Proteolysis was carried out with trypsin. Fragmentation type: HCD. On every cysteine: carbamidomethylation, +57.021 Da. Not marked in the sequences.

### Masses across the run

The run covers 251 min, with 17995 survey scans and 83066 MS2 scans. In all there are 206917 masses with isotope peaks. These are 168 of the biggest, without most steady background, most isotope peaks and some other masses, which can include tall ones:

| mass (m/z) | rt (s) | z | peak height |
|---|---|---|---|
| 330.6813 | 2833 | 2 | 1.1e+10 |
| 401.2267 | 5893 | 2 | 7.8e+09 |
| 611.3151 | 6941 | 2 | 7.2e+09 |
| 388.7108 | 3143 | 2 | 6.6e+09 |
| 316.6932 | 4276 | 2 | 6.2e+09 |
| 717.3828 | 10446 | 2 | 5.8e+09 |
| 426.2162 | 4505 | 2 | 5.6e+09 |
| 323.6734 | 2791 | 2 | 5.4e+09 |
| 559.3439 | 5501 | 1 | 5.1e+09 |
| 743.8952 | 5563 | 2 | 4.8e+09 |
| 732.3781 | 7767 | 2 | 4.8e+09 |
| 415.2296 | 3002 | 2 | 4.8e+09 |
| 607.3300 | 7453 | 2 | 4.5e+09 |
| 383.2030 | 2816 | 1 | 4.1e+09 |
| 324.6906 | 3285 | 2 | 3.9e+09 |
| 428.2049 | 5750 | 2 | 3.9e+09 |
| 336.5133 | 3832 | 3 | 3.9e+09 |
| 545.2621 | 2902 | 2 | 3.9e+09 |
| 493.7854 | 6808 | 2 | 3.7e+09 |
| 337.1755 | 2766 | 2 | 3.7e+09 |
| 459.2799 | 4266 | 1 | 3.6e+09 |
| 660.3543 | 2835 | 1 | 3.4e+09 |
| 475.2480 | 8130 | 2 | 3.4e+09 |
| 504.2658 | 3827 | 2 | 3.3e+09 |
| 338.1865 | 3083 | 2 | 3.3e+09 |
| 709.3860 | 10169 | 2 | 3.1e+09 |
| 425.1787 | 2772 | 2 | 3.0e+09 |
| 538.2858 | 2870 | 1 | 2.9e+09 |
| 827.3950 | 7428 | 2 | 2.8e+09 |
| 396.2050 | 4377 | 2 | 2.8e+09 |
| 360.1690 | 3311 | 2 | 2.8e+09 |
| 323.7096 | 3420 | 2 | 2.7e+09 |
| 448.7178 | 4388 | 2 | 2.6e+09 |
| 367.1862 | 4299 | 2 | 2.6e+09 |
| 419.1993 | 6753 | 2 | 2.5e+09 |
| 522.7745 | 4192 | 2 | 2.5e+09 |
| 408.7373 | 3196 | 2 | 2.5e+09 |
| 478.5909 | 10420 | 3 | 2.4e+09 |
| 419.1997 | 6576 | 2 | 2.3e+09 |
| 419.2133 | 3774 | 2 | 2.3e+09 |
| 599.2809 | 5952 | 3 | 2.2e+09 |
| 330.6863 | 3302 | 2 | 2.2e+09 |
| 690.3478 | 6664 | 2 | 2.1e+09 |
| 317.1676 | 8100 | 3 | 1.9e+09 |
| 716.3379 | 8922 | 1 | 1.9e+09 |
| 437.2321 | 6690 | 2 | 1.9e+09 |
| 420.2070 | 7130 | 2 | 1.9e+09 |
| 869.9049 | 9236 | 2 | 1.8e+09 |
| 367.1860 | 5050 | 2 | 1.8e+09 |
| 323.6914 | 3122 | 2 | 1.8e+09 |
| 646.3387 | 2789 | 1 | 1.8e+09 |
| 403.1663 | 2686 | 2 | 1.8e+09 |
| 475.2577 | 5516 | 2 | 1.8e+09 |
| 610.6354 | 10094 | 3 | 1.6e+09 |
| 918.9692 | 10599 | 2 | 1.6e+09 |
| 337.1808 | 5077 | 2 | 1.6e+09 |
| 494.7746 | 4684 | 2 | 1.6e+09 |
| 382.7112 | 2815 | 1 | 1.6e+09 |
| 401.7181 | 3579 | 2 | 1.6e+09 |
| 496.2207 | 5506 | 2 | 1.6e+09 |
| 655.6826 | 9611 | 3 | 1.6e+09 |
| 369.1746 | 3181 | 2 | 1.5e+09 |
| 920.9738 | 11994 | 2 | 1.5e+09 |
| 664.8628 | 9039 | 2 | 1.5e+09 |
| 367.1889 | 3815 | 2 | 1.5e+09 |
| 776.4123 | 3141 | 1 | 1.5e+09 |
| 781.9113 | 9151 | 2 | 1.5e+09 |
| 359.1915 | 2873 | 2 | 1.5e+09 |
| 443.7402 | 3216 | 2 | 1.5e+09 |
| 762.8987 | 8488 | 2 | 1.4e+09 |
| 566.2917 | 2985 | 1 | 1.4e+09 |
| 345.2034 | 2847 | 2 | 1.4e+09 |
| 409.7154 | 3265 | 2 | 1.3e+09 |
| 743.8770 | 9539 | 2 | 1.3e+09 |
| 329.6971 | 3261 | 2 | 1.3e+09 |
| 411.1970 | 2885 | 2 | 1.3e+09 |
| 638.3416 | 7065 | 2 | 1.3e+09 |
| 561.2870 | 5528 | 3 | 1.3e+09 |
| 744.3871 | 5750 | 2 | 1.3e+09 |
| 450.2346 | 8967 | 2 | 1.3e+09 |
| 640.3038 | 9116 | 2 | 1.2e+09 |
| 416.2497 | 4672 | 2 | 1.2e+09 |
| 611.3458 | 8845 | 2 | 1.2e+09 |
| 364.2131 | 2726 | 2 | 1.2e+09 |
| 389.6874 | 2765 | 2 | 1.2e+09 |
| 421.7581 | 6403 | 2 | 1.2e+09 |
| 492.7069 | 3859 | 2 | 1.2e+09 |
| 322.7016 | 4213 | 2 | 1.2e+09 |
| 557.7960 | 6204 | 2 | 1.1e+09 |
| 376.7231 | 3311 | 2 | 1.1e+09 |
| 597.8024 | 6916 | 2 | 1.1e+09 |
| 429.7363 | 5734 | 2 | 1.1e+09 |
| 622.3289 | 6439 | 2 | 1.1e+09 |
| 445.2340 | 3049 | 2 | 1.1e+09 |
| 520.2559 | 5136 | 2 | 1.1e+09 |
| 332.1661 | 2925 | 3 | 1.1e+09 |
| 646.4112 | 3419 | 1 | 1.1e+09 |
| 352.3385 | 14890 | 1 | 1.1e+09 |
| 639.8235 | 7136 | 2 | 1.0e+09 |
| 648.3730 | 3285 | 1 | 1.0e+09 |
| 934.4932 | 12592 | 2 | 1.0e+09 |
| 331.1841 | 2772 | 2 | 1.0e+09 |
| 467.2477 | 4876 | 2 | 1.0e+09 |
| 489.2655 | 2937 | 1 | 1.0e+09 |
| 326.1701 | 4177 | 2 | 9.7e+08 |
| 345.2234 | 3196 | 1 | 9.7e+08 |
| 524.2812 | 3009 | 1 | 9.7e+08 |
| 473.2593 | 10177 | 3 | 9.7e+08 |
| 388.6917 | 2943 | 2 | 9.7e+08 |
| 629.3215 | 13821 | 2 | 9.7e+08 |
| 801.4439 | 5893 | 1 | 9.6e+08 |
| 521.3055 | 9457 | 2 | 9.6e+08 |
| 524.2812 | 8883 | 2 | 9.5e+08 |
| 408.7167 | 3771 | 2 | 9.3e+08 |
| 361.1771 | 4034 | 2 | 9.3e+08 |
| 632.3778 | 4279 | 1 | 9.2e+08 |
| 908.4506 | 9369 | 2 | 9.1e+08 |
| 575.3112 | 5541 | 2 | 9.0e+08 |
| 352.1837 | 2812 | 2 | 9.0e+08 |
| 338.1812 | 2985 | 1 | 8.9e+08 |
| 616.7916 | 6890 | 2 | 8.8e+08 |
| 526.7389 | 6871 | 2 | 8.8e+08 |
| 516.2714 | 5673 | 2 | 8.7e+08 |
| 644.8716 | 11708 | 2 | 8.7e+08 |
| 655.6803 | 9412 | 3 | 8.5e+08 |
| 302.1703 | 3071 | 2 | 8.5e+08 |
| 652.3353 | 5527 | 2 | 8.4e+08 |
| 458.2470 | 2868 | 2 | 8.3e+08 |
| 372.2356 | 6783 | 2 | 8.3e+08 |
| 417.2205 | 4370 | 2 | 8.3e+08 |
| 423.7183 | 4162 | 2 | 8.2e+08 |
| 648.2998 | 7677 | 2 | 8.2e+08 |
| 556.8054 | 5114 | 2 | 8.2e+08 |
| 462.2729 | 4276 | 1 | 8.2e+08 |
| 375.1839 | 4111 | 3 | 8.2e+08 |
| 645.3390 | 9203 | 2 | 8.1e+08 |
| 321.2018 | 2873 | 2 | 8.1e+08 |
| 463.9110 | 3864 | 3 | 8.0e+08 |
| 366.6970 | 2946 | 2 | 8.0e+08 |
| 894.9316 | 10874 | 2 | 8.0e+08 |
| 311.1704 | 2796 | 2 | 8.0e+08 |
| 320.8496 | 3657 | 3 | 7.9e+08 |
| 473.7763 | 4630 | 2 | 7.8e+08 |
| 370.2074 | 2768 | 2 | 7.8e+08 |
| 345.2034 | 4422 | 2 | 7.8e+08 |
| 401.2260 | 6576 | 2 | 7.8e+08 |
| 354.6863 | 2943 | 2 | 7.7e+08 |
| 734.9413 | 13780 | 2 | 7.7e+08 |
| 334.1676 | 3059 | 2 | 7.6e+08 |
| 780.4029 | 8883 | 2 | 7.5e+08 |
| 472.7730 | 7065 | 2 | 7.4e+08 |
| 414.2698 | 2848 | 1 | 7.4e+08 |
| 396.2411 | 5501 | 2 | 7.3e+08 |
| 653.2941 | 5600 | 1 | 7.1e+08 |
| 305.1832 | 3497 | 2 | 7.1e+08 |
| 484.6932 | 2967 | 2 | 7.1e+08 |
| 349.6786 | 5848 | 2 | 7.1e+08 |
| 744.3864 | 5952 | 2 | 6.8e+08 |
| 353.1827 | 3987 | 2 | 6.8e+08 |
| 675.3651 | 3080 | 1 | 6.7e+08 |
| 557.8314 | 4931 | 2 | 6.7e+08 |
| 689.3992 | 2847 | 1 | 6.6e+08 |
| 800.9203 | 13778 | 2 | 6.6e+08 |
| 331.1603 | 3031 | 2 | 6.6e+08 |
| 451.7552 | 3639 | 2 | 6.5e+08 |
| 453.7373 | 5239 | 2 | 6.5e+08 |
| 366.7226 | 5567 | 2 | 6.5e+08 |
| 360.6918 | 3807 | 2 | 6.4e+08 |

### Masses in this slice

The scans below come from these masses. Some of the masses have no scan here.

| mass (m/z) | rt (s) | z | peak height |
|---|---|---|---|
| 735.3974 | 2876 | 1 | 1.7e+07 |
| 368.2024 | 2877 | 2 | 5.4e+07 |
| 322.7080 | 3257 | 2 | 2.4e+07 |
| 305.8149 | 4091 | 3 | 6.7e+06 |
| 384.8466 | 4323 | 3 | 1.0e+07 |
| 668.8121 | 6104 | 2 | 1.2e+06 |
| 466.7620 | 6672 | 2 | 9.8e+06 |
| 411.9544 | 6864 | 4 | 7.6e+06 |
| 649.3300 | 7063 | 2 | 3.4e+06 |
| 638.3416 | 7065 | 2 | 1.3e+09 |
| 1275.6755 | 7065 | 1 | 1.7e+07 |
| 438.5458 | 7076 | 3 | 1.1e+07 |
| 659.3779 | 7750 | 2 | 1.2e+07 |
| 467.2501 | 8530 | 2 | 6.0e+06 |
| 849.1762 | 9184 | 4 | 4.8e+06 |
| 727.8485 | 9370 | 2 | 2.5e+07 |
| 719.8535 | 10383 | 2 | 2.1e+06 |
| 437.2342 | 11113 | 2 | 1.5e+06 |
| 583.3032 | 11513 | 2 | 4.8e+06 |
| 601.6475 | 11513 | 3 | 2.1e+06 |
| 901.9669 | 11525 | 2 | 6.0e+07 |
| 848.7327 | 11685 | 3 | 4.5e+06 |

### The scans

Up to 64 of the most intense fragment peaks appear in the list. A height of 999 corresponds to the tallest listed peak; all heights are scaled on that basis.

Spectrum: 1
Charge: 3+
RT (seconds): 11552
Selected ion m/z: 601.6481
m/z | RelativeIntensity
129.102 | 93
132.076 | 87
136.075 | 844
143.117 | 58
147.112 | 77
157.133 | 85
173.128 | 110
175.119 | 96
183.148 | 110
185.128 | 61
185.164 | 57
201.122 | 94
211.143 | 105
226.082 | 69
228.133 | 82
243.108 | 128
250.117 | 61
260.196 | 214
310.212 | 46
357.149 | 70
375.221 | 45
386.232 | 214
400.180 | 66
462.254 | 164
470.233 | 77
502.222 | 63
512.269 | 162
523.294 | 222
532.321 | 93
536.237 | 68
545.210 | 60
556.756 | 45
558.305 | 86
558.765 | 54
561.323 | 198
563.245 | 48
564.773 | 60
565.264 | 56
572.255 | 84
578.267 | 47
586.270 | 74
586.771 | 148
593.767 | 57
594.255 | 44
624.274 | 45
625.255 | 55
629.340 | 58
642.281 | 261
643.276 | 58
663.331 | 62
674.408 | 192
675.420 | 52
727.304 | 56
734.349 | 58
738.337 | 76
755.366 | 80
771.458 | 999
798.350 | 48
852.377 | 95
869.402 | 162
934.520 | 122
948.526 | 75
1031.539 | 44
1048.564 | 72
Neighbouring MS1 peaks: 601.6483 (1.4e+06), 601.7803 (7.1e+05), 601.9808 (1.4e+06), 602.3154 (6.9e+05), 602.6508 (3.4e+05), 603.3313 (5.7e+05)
Sequence: not identified

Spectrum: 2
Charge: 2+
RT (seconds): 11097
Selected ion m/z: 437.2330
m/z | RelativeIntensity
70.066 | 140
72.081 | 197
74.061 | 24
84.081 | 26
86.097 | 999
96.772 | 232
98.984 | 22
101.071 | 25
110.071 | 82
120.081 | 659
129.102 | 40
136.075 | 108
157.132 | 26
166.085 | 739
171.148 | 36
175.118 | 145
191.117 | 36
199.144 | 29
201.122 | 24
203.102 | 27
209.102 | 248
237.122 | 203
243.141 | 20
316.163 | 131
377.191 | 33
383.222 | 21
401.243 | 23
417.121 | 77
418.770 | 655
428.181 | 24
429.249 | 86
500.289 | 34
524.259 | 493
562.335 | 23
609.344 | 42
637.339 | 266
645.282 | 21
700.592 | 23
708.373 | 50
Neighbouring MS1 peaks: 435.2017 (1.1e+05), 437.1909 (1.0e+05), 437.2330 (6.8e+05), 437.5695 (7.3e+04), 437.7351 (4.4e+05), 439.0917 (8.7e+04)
Sequence: HAPAFLAF 98%
Annotation: immonium P = 70.066, immonium L/I = 86.097, immonium H = 110.071, immonium F = 120.081, y1 = 166.085, b2 = 209.102, y2 = 237.122, internal PAF = 316.163, b4 = 377.191, internal PAFL = 429.249, b5 = 524.259, a6 = 609.344, b6 = 637.339, b7 = 708.373

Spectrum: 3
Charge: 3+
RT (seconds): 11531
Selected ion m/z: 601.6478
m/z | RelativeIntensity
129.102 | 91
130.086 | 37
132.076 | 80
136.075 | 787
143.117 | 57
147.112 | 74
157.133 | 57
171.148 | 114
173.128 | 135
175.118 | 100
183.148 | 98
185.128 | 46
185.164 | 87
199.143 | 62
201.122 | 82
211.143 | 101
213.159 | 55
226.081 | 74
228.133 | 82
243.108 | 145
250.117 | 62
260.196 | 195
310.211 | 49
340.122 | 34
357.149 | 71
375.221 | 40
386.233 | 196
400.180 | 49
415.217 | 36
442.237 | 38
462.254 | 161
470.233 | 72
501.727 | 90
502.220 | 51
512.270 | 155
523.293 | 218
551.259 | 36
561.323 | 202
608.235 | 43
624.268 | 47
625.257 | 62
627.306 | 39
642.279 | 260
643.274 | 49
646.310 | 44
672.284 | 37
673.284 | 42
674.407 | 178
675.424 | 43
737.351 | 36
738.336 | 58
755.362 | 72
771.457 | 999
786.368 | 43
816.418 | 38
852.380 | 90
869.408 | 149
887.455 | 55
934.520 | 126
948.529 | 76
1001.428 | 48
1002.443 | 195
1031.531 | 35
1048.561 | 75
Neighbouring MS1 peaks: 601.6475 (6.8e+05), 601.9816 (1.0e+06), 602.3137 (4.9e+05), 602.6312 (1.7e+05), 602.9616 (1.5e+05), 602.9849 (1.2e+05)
Sequence: not identified

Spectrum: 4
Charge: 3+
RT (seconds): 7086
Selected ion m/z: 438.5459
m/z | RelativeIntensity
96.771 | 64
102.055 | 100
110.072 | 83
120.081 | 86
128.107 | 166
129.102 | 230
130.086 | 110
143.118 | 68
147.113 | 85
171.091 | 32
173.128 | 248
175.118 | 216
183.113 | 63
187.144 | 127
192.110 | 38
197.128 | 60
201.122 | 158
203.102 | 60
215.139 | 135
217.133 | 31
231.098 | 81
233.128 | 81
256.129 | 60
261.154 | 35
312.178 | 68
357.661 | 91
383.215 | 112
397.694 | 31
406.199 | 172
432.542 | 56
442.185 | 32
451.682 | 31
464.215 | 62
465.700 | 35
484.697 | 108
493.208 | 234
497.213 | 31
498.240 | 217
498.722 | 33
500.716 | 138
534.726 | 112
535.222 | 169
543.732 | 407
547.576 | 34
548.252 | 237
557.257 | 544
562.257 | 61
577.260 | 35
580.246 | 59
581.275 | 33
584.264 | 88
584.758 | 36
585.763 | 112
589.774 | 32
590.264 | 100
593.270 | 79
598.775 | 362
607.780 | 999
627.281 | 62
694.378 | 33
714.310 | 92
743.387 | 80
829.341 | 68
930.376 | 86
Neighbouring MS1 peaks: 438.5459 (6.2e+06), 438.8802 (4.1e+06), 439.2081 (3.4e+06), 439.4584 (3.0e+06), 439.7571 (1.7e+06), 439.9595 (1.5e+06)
Sequence: VTLVSESEGLNK and a calcium ion in place of two protons (+37.947 Da), position not fixed by the fragments 40%; or something else 60%
Annotation: immonium E = 102.055, y1-18 = 129.102, y1-17 = 130.086, y1 = 147.113, a2 = 173.128, b2-18 = 183.113, internal TL-28 = 187.144, internal TL-18 = 197.128, b2 = 201.122, internal TL = 215.139, y2 = 261.154, precursor-18(3+) = 432.542, y9(2+) = 500.716, y10-18(2+) = 548.252, y10(2+) = 557.257, y11-18(2+) = 598.775, y11(2+) = 607.780

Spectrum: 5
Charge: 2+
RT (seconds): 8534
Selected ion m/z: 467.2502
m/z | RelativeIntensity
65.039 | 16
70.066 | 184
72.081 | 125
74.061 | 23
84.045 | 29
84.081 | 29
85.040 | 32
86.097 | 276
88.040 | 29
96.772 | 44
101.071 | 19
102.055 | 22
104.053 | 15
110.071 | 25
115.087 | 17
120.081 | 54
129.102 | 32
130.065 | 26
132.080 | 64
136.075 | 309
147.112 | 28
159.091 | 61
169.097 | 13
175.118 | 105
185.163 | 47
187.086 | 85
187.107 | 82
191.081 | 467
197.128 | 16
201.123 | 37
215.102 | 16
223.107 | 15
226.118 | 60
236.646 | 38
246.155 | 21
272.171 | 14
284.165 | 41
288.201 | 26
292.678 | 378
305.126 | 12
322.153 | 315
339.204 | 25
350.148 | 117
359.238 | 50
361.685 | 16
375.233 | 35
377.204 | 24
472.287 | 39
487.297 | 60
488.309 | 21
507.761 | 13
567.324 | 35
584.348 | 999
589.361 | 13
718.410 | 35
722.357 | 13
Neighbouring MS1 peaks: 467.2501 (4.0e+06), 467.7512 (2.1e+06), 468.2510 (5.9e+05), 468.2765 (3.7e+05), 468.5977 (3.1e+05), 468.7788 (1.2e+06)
Sequence: YWPQIAR 98%
Annotation: immonium P = 70.066, immonium Q-17 = 84.045, immonium L/I = 86.097, immonium Q = 101.071, immonium Y = 136.075, immonium W = 159.091, y1 = 175.118, internal PQ = 226.118, y2 = 246.155, y5-17(2+) = 284.165, y5(2+) = 292.678, a2 = 322.153, b2 = 350.148, y3 = 359.238, y6-17(2+) = 377.204, y4 = 487.297, y5-17 = 567.324, y5 = 584.348

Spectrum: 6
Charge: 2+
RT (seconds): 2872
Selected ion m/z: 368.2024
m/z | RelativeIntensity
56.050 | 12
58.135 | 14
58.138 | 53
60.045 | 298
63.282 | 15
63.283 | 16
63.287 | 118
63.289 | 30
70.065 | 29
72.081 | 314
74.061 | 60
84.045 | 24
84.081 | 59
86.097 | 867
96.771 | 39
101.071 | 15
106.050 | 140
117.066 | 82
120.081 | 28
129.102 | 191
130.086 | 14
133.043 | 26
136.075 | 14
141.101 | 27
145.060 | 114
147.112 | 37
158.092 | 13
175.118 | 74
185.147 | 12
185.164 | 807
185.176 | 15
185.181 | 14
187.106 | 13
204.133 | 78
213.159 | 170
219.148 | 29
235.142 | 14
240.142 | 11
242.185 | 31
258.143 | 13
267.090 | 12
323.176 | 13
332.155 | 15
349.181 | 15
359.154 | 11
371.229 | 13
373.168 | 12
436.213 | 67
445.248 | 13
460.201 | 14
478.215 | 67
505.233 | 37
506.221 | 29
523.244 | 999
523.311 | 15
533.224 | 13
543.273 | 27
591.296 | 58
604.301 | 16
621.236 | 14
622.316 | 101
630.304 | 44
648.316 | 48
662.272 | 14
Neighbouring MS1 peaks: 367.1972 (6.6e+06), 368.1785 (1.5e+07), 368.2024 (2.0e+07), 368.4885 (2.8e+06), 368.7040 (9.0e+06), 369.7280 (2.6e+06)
Sequence: LVSSSSR 99%
Annotation: immonium S = 60.045, immonium V = 72.081, immonium L/I = 86.097, y1-17 = 158.092, y1 = 175.118, a2 = 185.164, internal VS = 187.106, b2 = 213.159, y3-17 = 332.155, y3 = 349.181, y4 = 436.213, y5-18 = 505.233, y5-17 = 506.221, y5 = 523.244, b6-18 = 543.273, y6-18 = 604.301, y6 = 622.316

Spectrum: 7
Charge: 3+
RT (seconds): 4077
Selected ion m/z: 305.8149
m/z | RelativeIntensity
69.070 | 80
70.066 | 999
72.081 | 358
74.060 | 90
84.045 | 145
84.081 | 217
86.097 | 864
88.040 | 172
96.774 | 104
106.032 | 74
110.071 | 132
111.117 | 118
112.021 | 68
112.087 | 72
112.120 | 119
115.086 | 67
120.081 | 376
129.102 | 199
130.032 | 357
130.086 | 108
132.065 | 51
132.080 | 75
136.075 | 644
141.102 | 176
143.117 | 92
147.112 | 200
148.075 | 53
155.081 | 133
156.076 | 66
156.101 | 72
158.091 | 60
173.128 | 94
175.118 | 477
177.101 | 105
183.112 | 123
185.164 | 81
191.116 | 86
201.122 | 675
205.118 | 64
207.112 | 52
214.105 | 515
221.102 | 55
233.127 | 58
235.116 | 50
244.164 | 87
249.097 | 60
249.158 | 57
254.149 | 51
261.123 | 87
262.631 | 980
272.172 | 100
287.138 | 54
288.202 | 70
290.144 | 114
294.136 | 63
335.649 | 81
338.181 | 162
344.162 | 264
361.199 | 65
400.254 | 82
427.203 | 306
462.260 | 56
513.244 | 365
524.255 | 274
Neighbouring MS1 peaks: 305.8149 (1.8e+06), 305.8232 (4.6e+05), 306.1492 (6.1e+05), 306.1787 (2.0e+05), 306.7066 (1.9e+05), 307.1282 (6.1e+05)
Sequence: IDYPHDR 90%
Annotation: immonium P = 70.066, immonium L/I = 86.097, immonium D = 88.040, immonium H = 110.071, immonium R-17 = 112.087, immonium Y = 136.075, y1-17 = 158.091, y1 = 175.118, a2 = 201.122, y3(2+) = 214.105, internal YP-28 = 233.127, internal PH = 235.116, internal YP = 261.123, y4(2+) = 262.631, y2 = 290.144, y5-17(2+) = 335.649, y5(2+) = 344.162, y3 = 427.203, y4 = 524.255

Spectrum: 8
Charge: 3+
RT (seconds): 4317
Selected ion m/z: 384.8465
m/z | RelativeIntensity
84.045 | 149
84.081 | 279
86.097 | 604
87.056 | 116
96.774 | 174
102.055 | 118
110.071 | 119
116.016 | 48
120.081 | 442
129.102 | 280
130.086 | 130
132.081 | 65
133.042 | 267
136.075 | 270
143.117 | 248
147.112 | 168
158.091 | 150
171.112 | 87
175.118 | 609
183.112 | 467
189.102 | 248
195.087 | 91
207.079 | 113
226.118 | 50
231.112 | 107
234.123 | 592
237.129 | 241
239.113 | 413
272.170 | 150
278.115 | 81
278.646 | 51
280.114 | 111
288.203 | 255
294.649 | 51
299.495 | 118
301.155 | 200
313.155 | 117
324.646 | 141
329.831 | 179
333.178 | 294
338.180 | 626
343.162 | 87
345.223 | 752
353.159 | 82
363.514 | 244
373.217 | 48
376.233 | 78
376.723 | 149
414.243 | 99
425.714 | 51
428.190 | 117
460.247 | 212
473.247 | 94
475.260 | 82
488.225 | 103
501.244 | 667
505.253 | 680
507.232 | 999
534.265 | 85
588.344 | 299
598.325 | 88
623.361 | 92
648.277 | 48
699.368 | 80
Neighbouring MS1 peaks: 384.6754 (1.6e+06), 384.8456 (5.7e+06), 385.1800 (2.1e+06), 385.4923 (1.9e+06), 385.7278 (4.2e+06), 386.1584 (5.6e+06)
Sequence: THVYM[+15.9949]CGLR 99%
Annotation: immonium L/I = 86.097, immonium H = 110.071, immonium C(cam) = 133.042, immonium Y = 136.075, y1-17 = 158.091, y1 = 175.118, b2 = 239.113, y2 = 288.203, b5(2+) = 324.646, b3 = 338.180, y3 = 345.223, precursor-64(3+) = 363.514, a4 = 473.247, y4-17 = 488.225, b4 = 501.244, y4 = 505.253, b5 = 648.277

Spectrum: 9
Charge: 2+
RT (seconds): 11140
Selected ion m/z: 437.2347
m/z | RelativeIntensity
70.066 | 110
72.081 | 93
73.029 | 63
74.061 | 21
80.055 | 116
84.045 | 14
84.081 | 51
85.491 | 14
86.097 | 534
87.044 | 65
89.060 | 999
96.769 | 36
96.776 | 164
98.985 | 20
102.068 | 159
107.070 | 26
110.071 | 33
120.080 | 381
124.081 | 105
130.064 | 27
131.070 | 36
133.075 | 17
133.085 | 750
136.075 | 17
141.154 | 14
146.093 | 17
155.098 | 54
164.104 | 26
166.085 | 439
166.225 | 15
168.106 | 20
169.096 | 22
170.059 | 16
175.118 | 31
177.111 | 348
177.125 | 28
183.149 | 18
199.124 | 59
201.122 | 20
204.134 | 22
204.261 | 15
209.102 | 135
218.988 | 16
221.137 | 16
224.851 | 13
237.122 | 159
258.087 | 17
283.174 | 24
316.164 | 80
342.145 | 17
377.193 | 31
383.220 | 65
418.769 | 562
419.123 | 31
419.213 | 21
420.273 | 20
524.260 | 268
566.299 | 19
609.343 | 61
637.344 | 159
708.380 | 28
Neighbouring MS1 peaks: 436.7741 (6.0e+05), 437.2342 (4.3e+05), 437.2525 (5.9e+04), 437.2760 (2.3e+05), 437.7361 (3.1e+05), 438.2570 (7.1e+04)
The same precursor as scan 2. Shared peaks include scan 2's b2, b4, b5, b6, b7, y1 and y2.
Sequence: HAPAFLAF 95%
Annotation: immonium P = 70.066, immonium L/I = 86.097, immonium H = 110.071, immonium F = 120.080, y1 = 166.085, b2 = 209.102, y2 = 237.122, internal PAF = 316.164, b4 = 377.193, b5 = 524.260, b6 = 637.344, b7 = 708.380

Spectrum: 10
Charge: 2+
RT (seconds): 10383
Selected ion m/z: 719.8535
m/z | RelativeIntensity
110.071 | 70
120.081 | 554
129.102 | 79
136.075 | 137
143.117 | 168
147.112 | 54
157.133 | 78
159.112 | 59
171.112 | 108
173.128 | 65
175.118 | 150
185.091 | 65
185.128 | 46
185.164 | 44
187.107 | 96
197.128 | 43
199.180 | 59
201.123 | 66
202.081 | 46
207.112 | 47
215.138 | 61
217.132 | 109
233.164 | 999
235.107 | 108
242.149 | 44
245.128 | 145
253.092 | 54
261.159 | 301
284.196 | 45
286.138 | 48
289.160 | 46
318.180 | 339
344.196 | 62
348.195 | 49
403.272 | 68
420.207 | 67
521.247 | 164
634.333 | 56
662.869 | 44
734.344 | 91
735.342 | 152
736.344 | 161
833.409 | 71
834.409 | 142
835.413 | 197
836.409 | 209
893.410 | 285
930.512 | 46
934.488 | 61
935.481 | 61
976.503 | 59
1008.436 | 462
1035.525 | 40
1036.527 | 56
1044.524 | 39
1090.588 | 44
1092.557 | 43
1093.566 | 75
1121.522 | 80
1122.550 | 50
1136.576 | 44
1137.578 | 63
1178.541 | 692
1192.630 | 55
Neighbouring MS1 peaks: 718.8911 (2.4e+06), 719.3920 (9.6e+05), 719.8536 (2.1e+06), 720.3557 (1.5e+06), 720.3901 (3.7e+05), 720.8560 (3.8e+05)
Sequence: unknown

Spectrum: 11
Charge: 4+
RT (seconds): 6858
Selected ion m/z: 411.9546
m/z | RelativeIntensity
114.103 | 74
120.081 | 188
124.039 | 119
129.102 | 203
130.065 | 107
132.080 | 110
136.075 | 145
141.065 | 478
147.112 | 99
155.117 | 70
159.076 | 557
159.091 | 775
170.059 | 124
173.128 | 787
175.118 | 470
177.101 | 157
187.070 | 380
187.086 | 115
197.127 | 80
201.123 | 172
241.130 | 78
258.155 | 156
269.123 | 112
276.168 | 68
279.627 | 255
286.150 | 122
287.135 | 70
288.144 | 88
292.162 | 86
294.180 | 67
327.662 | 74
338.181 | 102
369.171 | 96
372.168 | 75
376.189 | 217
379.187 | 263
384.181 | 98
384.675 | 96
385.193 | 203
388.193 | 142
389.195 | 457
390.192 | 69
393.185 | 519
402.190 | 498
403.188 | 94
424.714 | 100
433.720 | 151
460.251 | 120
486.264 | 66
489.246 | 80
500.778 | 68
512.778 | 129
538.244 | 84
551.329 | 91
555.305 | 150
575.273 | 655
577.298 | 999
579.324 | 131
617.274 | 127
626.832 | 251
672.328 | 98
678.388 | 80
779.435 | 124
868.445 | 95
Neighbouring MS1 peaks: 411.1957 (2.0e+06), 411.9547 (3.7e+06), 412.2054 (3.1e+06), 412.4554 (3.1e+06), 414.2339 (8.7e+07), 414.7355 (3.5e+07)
Sequence: unidentified

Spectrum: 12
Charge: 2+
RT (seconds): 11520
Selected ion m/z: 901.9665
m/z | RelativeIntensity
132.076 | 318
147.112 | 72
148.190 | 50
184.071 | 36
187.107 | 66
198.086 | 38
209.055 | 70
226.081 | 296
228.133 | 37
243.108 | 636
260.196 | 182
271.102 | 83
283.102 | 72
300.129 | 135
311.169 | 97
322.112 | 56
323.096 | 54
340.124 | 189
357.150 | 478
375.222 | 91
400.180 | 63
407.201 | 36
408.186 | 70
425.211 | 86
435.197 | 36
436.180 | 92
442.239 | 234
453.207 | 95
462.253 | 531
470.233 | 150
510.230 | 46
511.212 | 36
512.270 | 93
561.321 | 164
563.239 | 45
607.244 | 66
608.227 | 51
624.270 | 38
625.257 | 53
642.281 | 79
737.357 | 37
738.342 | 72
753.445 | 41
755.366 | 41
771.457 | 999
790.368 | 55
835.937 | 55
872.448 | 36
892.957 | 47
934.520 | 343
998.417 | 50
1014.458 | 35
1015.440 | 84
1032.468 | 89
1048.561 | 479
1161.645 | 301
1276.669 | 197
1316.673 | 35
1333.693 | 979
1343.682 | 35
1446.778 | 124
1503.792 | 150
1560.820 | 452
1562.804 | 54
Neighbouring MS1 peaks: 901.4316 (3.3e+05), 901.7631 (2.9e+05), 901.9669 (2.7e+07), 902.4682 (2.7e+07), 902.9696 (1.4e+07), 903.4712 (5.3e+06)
Sequence: no peptide assigned

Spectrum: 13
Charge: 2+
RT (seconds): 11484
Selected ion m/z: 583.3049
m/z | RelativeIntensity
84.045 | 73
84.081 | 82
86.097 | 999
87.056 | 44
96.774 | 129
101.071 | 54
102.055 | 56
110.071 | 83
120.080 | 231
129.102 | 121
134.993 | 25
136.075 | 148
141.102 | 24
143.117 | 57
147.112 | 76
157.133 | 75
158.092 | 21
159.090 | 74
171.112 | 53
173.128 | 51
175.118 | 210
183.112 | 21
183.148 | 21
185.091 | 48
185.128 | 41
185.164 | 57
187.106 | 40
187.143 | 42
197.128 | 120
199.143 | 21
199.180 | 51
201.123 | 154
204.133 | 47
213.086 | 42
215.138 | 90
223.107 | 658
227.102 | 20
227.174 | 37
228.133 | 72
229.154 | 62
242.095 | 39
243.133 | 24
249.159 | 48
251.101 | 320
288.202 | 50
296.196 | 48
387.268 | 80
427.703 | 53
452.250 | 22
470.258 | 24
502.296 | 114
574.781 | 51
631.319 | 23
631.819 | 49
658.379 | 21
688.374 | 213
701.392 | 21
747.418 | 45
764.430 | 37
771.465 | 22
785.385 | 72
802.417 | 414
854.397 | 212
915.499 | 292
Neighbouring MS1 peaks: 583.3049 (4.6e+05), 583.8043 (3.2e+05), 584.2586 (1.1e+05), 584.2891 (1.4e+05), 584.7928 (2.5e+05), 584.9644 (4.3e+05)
Sequence: SYINWDVLR 99%
Annotation: immonium L/I = 86.097, immonium N = 87.056, immonium Y = 136.075, y1-17 = 158.092, immonium W = 159.090, y1 = 175.118, a2 = 223.107, internal IN = 228.133, b2 = 251.101, y2 = 288.202, y3 = 387.268, y4 = 502.296, precursor-17(2+) = 574.781, y5 = 688.374, y6-17 = 785.385, y6 = 802.417, y7 = 915.499

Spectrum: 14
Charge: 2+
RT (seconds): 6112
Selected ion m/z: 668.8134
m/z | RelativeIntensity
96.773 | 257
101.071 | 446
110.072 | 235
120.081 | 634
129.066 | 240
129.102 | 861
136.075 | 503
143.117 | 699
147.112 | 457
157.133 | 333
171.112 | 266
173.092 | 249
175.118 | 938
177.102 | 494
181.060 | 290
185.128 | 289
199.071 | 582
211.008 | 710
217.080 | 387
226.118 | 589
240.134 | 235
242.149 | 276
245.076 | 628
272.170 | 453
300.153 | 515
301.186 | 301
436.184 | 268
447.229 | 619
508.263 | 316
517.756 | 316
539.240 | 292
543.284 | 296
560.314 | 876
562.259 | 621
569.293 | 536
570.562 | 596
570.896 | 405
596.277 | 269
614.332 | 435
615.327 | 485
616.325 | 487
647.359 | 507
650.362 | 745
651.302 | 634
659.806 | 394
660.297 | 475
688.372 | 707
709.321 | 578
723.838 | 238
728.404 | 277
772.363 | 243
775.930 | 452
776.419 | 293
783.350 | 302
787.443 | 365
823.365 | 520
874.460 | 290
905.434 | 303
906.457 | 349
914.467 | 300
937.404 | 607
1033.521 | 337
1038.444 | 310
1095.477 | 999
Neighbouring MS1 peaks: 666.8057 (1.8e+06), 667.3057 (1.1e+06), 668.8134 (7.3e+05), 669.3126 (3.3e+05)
Sequence: GALGTNNFDANSR 99%
Annotation: a2 = 101.071, immonium F = 120.081, b2 = 129.066, y1 = 175.118, b3 = 242.149, y4 = 447.229, y10-18(2+) = 539.240, y5 = 562.259, y11-17(2+) = 596.277, precursor-18(2+) = 659.806, precursor-17(2+) = 660.297, y6 = 709.321, y7 = 823.365, y8 = 937.404, y9 = 1038.444, y10 = 1095.477

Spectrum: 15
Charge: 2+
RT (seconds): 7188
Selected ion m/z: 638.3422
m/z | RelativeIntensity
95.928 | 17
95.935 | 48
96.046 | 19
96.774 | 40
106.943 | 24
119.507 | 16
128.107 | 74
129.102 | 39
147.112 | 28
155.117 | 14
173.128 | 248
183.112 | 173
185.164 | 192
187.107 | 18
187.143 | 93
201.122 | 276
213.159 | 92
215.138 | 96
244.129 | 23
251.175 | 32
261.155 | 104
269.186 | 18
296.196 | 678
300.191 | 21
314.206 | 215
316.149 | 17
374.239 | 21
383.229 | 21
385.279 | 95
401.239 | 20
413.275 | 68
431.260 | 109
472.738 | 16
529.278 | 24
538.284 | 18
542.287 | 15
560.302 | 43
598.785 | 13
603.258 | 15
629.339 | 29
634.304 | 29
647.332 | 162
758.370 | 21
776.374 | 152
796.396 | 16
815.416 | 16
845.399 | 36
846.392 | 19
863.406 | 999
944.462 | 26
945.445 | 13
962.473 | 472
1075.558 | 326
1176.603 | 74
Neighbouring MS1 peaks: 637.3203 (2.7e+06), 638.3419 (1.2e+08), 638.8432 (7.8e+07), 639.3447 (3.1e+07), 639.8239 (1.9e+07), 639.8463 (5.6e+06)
Sequence: VTLVSESEGLNK 99%
Annotation: y1-18 = 129.102, y1 = 147.112, a2 = 173.128, b2-18 = 183.112, internal LV-28 = 185.164, internal VS = 187.107, internal TL-28 = 187.143, b2 = 201.122, internal LV = 213.159, internal TL = 215.138, y2-17 = 244.129, y2 = 261.155, b3-18 = 296.196, internal LVS = 300.191, b3 = 314.206, internal VSE = 316.149, y3 = 374.239, a4 = 385.279, internal TLVS = 401.239, b4 = 413.275, y4 = 431.260, y9-18(2+) = 472.738, y10-18(2+) = 529.278, y10(2+) = 538.284, y5-18 = 542.287, y5 = 560.302, y6 = 647.332, y7-18 = 758.370, y7 = 776.374, y8-18 = 845.399, y8 = 863.406, y9-18 = 944.462, y9-17 = 945.445, y9 = 962.473, y10 = 1075.558, y11 = 1176.603

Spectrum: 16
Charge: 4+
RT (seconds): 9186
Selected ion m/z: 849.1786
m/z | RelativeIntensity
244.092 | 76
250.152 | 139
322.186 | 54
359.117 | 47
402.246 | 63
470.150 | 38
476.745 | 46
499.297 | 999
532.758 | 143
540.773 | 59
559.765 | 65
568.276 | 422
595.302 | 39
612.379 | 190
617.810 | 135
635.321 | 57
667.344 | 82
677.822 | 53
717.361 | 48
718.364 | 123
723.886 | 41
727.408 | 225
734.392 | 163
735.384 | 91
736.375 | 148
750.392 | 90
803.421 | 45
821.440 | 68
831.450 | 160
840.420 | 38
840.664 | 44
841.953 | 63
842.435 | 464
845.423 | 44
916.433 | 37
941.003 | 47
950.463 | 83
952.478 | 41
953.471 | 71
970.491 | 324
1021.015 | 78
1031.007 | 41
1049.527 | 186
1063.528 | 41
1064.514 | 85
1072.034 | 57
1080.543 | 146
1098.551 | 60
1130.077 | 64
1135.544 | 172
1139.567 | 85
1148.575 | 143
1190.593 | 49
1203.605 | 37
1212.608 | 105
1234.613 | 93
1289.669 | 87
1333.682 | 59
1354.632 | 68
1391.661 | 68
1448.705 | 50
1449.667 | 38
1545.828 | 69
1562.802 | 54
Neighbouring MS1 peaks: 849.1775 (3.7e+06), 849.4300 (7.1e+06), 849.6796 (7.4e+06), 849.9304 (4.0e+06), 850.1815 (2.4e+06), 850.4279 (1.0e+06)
Sequence: ALHAQNVSENAVVLVHPTCGPTQQDDIPGAVR 99%
Annotation: internal EN = 244.092, y5(2+) = 250.152, b3 = 322.186, internal QDD = 359.117, y4 = 402.246, y9-18(2+) = 476.745, y5 = 499.297, b10(2+) = 532.758, y10-18(2+) = 540.773, b11-17(2+) = 559.765, b11(2+) = 568.276, y6 = 612.379, b12(2+) = 617.810, b6 = 635.321, b13(2+) = 667.344, b7-17 = 717.361, b14(2+) = 723.886, y7 = 727.408, b7 = 734.392, b16(2+) = 841.953, y8 = 842.435, b18(2+) = 941.003, b9 = 950.463, y9-18 = 952.478, y9-17 = 953.471, y9 = 970.491, b19(2+) = 1021.015, y19(2+) = 1031.007, b20(2+) = 1049.527, b10 = 1064.514, y20-17(2+) = 1072.034, y20(2+) = 1080.543, y10 = 1098.551, y21(2+) = 1130.077, b11 = 1135.544, b22-18(2+) = 1139.567, b22(2+) = 1148.575, b23-18(2+) = 1203.605, b23(2+) = 1212.608, b12 = 1234.613, b13 = 1333.682, b26(2+) = 1391.661, b15 = 1545.828

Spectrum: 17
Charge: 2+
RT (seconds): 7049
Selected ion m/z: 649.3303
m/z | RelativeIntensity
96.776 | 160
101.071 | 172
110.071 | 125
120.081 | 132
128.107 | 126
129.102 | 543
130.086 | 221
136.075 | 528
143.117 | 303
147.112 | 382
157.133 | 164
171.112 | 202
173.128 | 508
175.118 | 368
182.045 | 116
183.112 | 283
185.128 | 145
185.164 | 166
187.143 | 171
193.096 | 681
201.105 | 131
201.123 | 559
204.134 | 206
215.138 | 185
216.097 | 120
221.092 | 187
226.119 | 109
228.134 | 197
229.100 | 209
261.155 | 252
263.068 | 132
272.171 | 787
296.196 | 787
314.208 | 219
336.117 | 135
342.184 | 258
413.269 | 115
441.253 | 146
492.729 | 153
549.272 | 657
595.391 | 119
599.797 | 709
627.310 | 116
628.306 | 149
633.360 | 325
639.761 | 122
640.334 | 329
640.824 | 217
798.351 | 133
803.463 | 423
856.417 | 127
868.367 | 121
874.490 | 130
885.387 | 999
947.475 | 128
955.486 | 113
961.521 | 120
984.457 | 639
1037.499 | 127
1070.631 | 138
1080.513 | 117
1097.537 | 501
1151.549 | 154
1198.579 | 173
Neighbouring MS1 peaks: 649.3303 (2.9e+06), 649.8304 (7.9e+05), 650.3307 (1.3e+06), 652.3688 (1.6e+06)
Against scan 15, this peptide measures about 21.98 Da heavier. Recurring here: that scan's b2, b3, b4, y1 and y2. Shifted by that mass, divided by the ion's charge: that scan's y7 to 798.351, y8 to 885.387, y9 to 984.457, y10 to 1097.537, y10(2+) to 549.272.
Sequence: VTLVSESEGLNK, carrying a sodium ion in place of a proton (+21.982 Da) at an undetermined site 90%
Annotation: y1-18 = 129.102, y1-17 = 130.086, internal GL-28 = 143.117, y1 = 147.112, internal GL = 171.112, a2 = 173.128, b2-18 = 183.112, internal TL-28 = 187.143, b2 = 201.123, internal TL = 215.138, internal LN = 228.134, y2 = 261.155, b3-18 = 296.196, b3 = 314.208, b4 = 413.269, y9(2+) = 492.729, y10(2+) = 549.272, y11(2+) = 599.797, precursor-17(2+) = 640.824, y7 = 798.351, y8-17 = 868.367, y8 = 885.387, y9 = 984.457, b10 = 1037.499, y10-17 = 1080.513, y10 = 1097.537, b11 = 1151.549, y11 = 1198.579

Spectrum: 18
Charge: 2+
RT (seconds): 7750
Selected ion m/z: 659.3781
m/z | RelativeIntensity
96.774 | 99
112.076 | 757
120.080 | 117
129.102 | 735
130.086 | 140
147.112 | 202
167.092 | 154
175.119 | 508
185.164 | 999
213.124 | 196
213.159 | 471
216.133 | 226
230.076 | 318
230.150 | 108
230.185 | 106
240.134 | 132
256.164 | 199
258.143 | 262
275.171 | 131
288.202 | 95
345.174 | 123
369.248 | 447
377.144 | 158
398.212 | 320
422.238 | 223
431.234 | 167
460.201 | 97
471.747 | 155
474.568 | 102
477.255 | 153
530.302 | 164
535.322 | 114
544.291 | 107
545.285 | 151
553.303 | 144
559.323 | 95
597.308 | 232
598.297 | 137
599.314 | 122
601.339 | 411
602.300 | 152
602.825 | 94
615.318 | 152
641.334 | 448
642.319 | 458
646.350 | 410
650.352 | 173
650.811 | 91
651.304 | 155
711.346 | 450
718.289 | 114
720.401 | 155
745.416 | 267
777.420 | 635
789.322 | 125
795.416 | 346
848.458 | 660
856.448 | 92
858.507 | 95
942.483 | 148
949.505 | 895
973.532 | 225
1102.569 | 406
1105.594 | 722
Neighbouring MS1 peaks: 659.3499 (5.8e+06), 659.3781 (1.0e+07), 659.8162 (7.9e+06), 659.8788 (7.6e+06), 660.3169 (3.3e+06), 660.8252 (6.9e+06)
Sequence: IVKQ[+0.9840]AGGQLFQK 80%; or something else 20%
Annotation: immonium F = 120.080, y1-18 = 129.102, y1-17 = 130.086, y1 = 147.112, a2 = 185.164, b2 = 213.159, y2-17 = 258.143, y2 = 275.171, y3 = 422.238, y4 = 535.322, y10(2+) = 553.303, y5-17 = 646.350, y6 = 720.401, y7 = 777.420, y8 = 848.458, y10 = 1105.594

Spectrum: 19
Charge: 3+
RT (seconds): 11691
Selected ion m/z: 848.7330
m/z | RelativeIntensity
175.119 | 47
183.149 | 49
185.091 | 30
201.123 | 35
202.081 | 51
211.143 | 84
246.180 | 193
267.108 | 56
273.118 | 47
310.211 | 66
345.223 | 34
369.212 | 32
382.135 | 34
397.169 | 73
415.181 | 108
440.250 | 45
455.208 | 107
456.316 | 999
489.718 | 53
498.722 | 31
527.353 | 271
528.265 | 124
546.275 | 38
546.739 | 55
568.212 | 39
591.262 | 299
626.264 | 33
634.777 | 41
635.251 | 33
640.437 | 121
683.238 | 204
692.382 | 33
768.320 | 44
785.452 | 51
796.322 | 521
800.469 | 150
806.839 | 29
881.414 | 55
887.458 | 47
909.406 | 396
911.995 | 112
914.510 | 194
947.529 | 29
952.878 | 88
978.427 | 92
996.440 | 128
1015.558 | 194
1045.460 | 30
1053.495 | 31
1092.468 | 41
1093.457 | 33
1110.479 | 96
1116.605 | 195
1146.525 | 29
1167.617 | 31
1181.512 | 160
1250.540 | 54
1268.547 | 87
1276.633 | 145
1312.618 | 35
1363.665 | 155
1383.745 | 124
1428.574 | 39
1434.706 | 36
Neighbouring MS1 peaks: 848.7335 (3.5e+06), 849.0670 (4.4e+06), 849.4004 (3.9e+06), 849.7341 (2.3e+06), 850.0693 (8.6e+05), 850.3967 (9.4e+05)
Sequence: HEDWN[+0.9840]ILSNASCTTNCLAPIVK 99%
Annotation: internal PI-28 = 183.149, internal LS = 201.123, internal SN = 202.081, internal PI = 211.143, y2 = 246.180, b2 = 267.108, internal SNA = 273.118, internal PIV = 310.211, b3 = 382.135, b7(2+) = 455.208, y4 = 456.316, b8-18(2+) = 489.718, b8(2+) = 498.722, y5 = 527.353, b9-18(2+) = 546.739, b4 = 568.212, b10(2+) = 591.262, b11-17(2+) = 626.264, b11(2+) = 634.777, y6 = 640.437, b5 = 683.238, b6 = 796.322, y7 = 800.469, b14-18(2+) = 806.839, a7 = 881.414, b7 = 909.406, y8 = 914.510, b16(2+) = 952.878, b8-18 = 978.427, b8 = 996.440, y9 = 1015.558, b9-18 = 1092.468, b19(2+) = 1093.457, b9 = 1110.479, y10 = 1116.605, b10 = 1181.512, b11-18 = 1250.540, b11 = 1268.547, y11 = 1276.633, y12 = 1363.665, b12 = 1428.574, y13 = 1434.706

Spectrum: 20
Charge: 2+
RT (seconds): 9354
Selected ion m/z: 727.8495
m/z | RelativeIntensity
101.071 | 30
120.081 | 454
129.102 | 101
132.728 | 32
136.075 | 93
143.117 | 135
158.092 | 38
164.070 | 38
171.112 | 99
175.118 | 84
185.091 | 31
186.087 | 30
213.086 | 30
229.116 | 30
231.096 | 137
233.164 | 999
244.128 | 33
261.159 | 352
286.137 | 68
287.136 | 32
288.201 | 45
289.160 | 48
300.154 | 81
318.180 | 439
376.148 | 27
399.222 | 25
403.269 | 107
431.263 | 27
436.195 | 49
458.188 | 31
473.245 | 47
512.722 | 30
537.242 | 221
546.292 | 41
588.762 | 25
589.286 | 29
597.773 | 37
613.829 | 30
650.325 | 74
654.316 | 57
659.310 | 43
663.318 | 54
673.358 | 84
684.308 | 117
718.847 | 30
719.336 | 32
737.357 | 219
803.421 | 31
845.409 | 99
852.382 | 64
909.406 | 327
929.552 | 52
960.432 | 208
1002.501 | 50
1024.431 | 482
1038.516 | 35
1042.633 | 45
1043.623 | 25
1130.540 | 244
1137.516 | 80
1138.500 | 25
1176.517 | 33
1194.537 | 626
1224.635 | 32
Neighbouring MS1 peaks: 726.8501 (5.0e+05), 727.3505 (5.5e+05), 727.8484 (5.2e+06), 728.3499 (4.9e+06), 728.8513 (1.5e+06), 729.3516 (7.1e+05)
Sequence: none found

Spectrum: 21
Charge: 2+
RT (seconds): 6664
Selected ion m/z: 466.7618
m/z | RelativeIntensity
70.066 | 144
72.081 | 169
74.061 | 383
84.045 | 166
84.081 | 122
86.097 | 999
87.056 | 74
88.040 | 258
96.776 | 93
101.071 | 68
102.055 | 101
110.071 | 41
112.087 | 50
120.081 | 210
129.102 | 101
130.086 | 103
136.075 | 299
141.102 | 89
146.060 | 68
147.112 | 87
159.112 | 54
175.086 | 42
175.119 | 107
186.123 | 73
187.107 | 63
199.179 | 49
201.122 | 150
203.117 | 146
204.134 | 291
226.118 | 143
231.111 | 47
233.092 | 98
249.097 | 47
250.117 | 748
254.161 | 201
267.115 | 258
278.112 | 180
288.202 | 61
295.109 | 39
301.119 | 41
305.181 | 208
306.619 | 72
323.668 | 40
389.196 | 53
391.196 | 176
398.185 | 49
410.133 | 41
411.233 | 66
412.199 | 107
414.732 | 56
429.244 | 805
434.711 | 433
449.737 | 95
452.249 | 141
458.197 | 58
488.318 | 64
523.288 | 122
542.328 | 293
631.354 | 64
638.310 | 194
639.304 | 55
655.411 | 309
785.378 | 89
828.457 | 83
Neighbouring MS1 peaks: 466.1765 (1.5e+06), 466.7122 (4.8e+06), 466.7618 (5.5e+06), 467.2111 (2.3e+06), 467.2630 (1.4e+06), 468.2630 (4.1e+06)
Sequence: NYLLPQGK 98%
Annotation: immonium P = 70.066, immonium Q-17 = 84.045, immonium K-17 = 84.081, immonium L/I = 86.097, a1 = 87.056, immonium Q = 101.071, y1-18 = 129.102, y1-17 = 130.086, immonium Y = 136.075, y1 = 147.112, y2-18 = 186.123, y2-17 = 187.107, y2 = 204.134, internal PQ = 226.118, a2 = 250.117, b2 = 278.112, b3 = 391.196, y4-18 = 411.233, y4 = 429.244, y5 = 542.328, y6 = 655.411

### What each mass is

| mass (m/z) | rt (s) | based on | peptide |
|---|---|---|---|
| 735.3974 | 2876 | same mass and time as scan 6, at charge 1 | LVSSSSR |
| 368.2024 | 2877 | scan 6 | LVSSSSR |
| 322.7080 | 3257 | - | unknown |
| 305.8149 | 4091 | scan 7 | IDYPHDR |
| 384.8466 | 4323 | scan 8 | THVYM[+15.9949]CGLR |
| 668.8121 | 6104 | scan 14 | GALGTNNFDANSR |
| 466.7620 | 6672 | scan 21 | NYLLPQGK |
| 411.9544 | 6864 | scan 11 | unknown |
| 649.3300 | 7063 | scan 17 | VTLVSESEGLNK with a sodium ion in place of a proton (+21.982 Da) (unlocalised) |
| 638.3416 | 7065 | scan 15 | VTLVSESEGLNK |
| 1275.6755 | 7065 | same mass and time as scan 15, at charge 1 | VTLVSESEGLNK |
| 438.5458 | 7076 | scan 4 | VTLVSESEGLNK + a calcium ion in place of two protons (+37.947 Da) (site open) (only a guess) |
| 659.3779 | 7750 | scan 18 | IVKQ[+0.9840]AGGQLFQK (uncertain) |
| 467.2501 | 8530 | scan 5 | YWPQIAR |
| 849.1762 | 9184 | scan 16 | ALHAQNVSENAVVLVHPTCGPTQQDDIPGAVR |
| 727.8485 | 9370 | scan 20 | unknown |
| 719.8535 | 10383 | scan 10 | unknown |
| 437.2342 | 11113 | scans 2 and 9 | HAPAFLAF |
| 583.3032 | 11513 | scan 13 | SYINWDVLR |
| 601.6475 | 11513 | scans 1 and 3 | unknown |
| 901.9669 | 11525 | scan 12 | unknown |
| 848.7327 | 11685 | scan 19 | HEDWN[+0.9840]ILSNASCTTNCLAPIVK |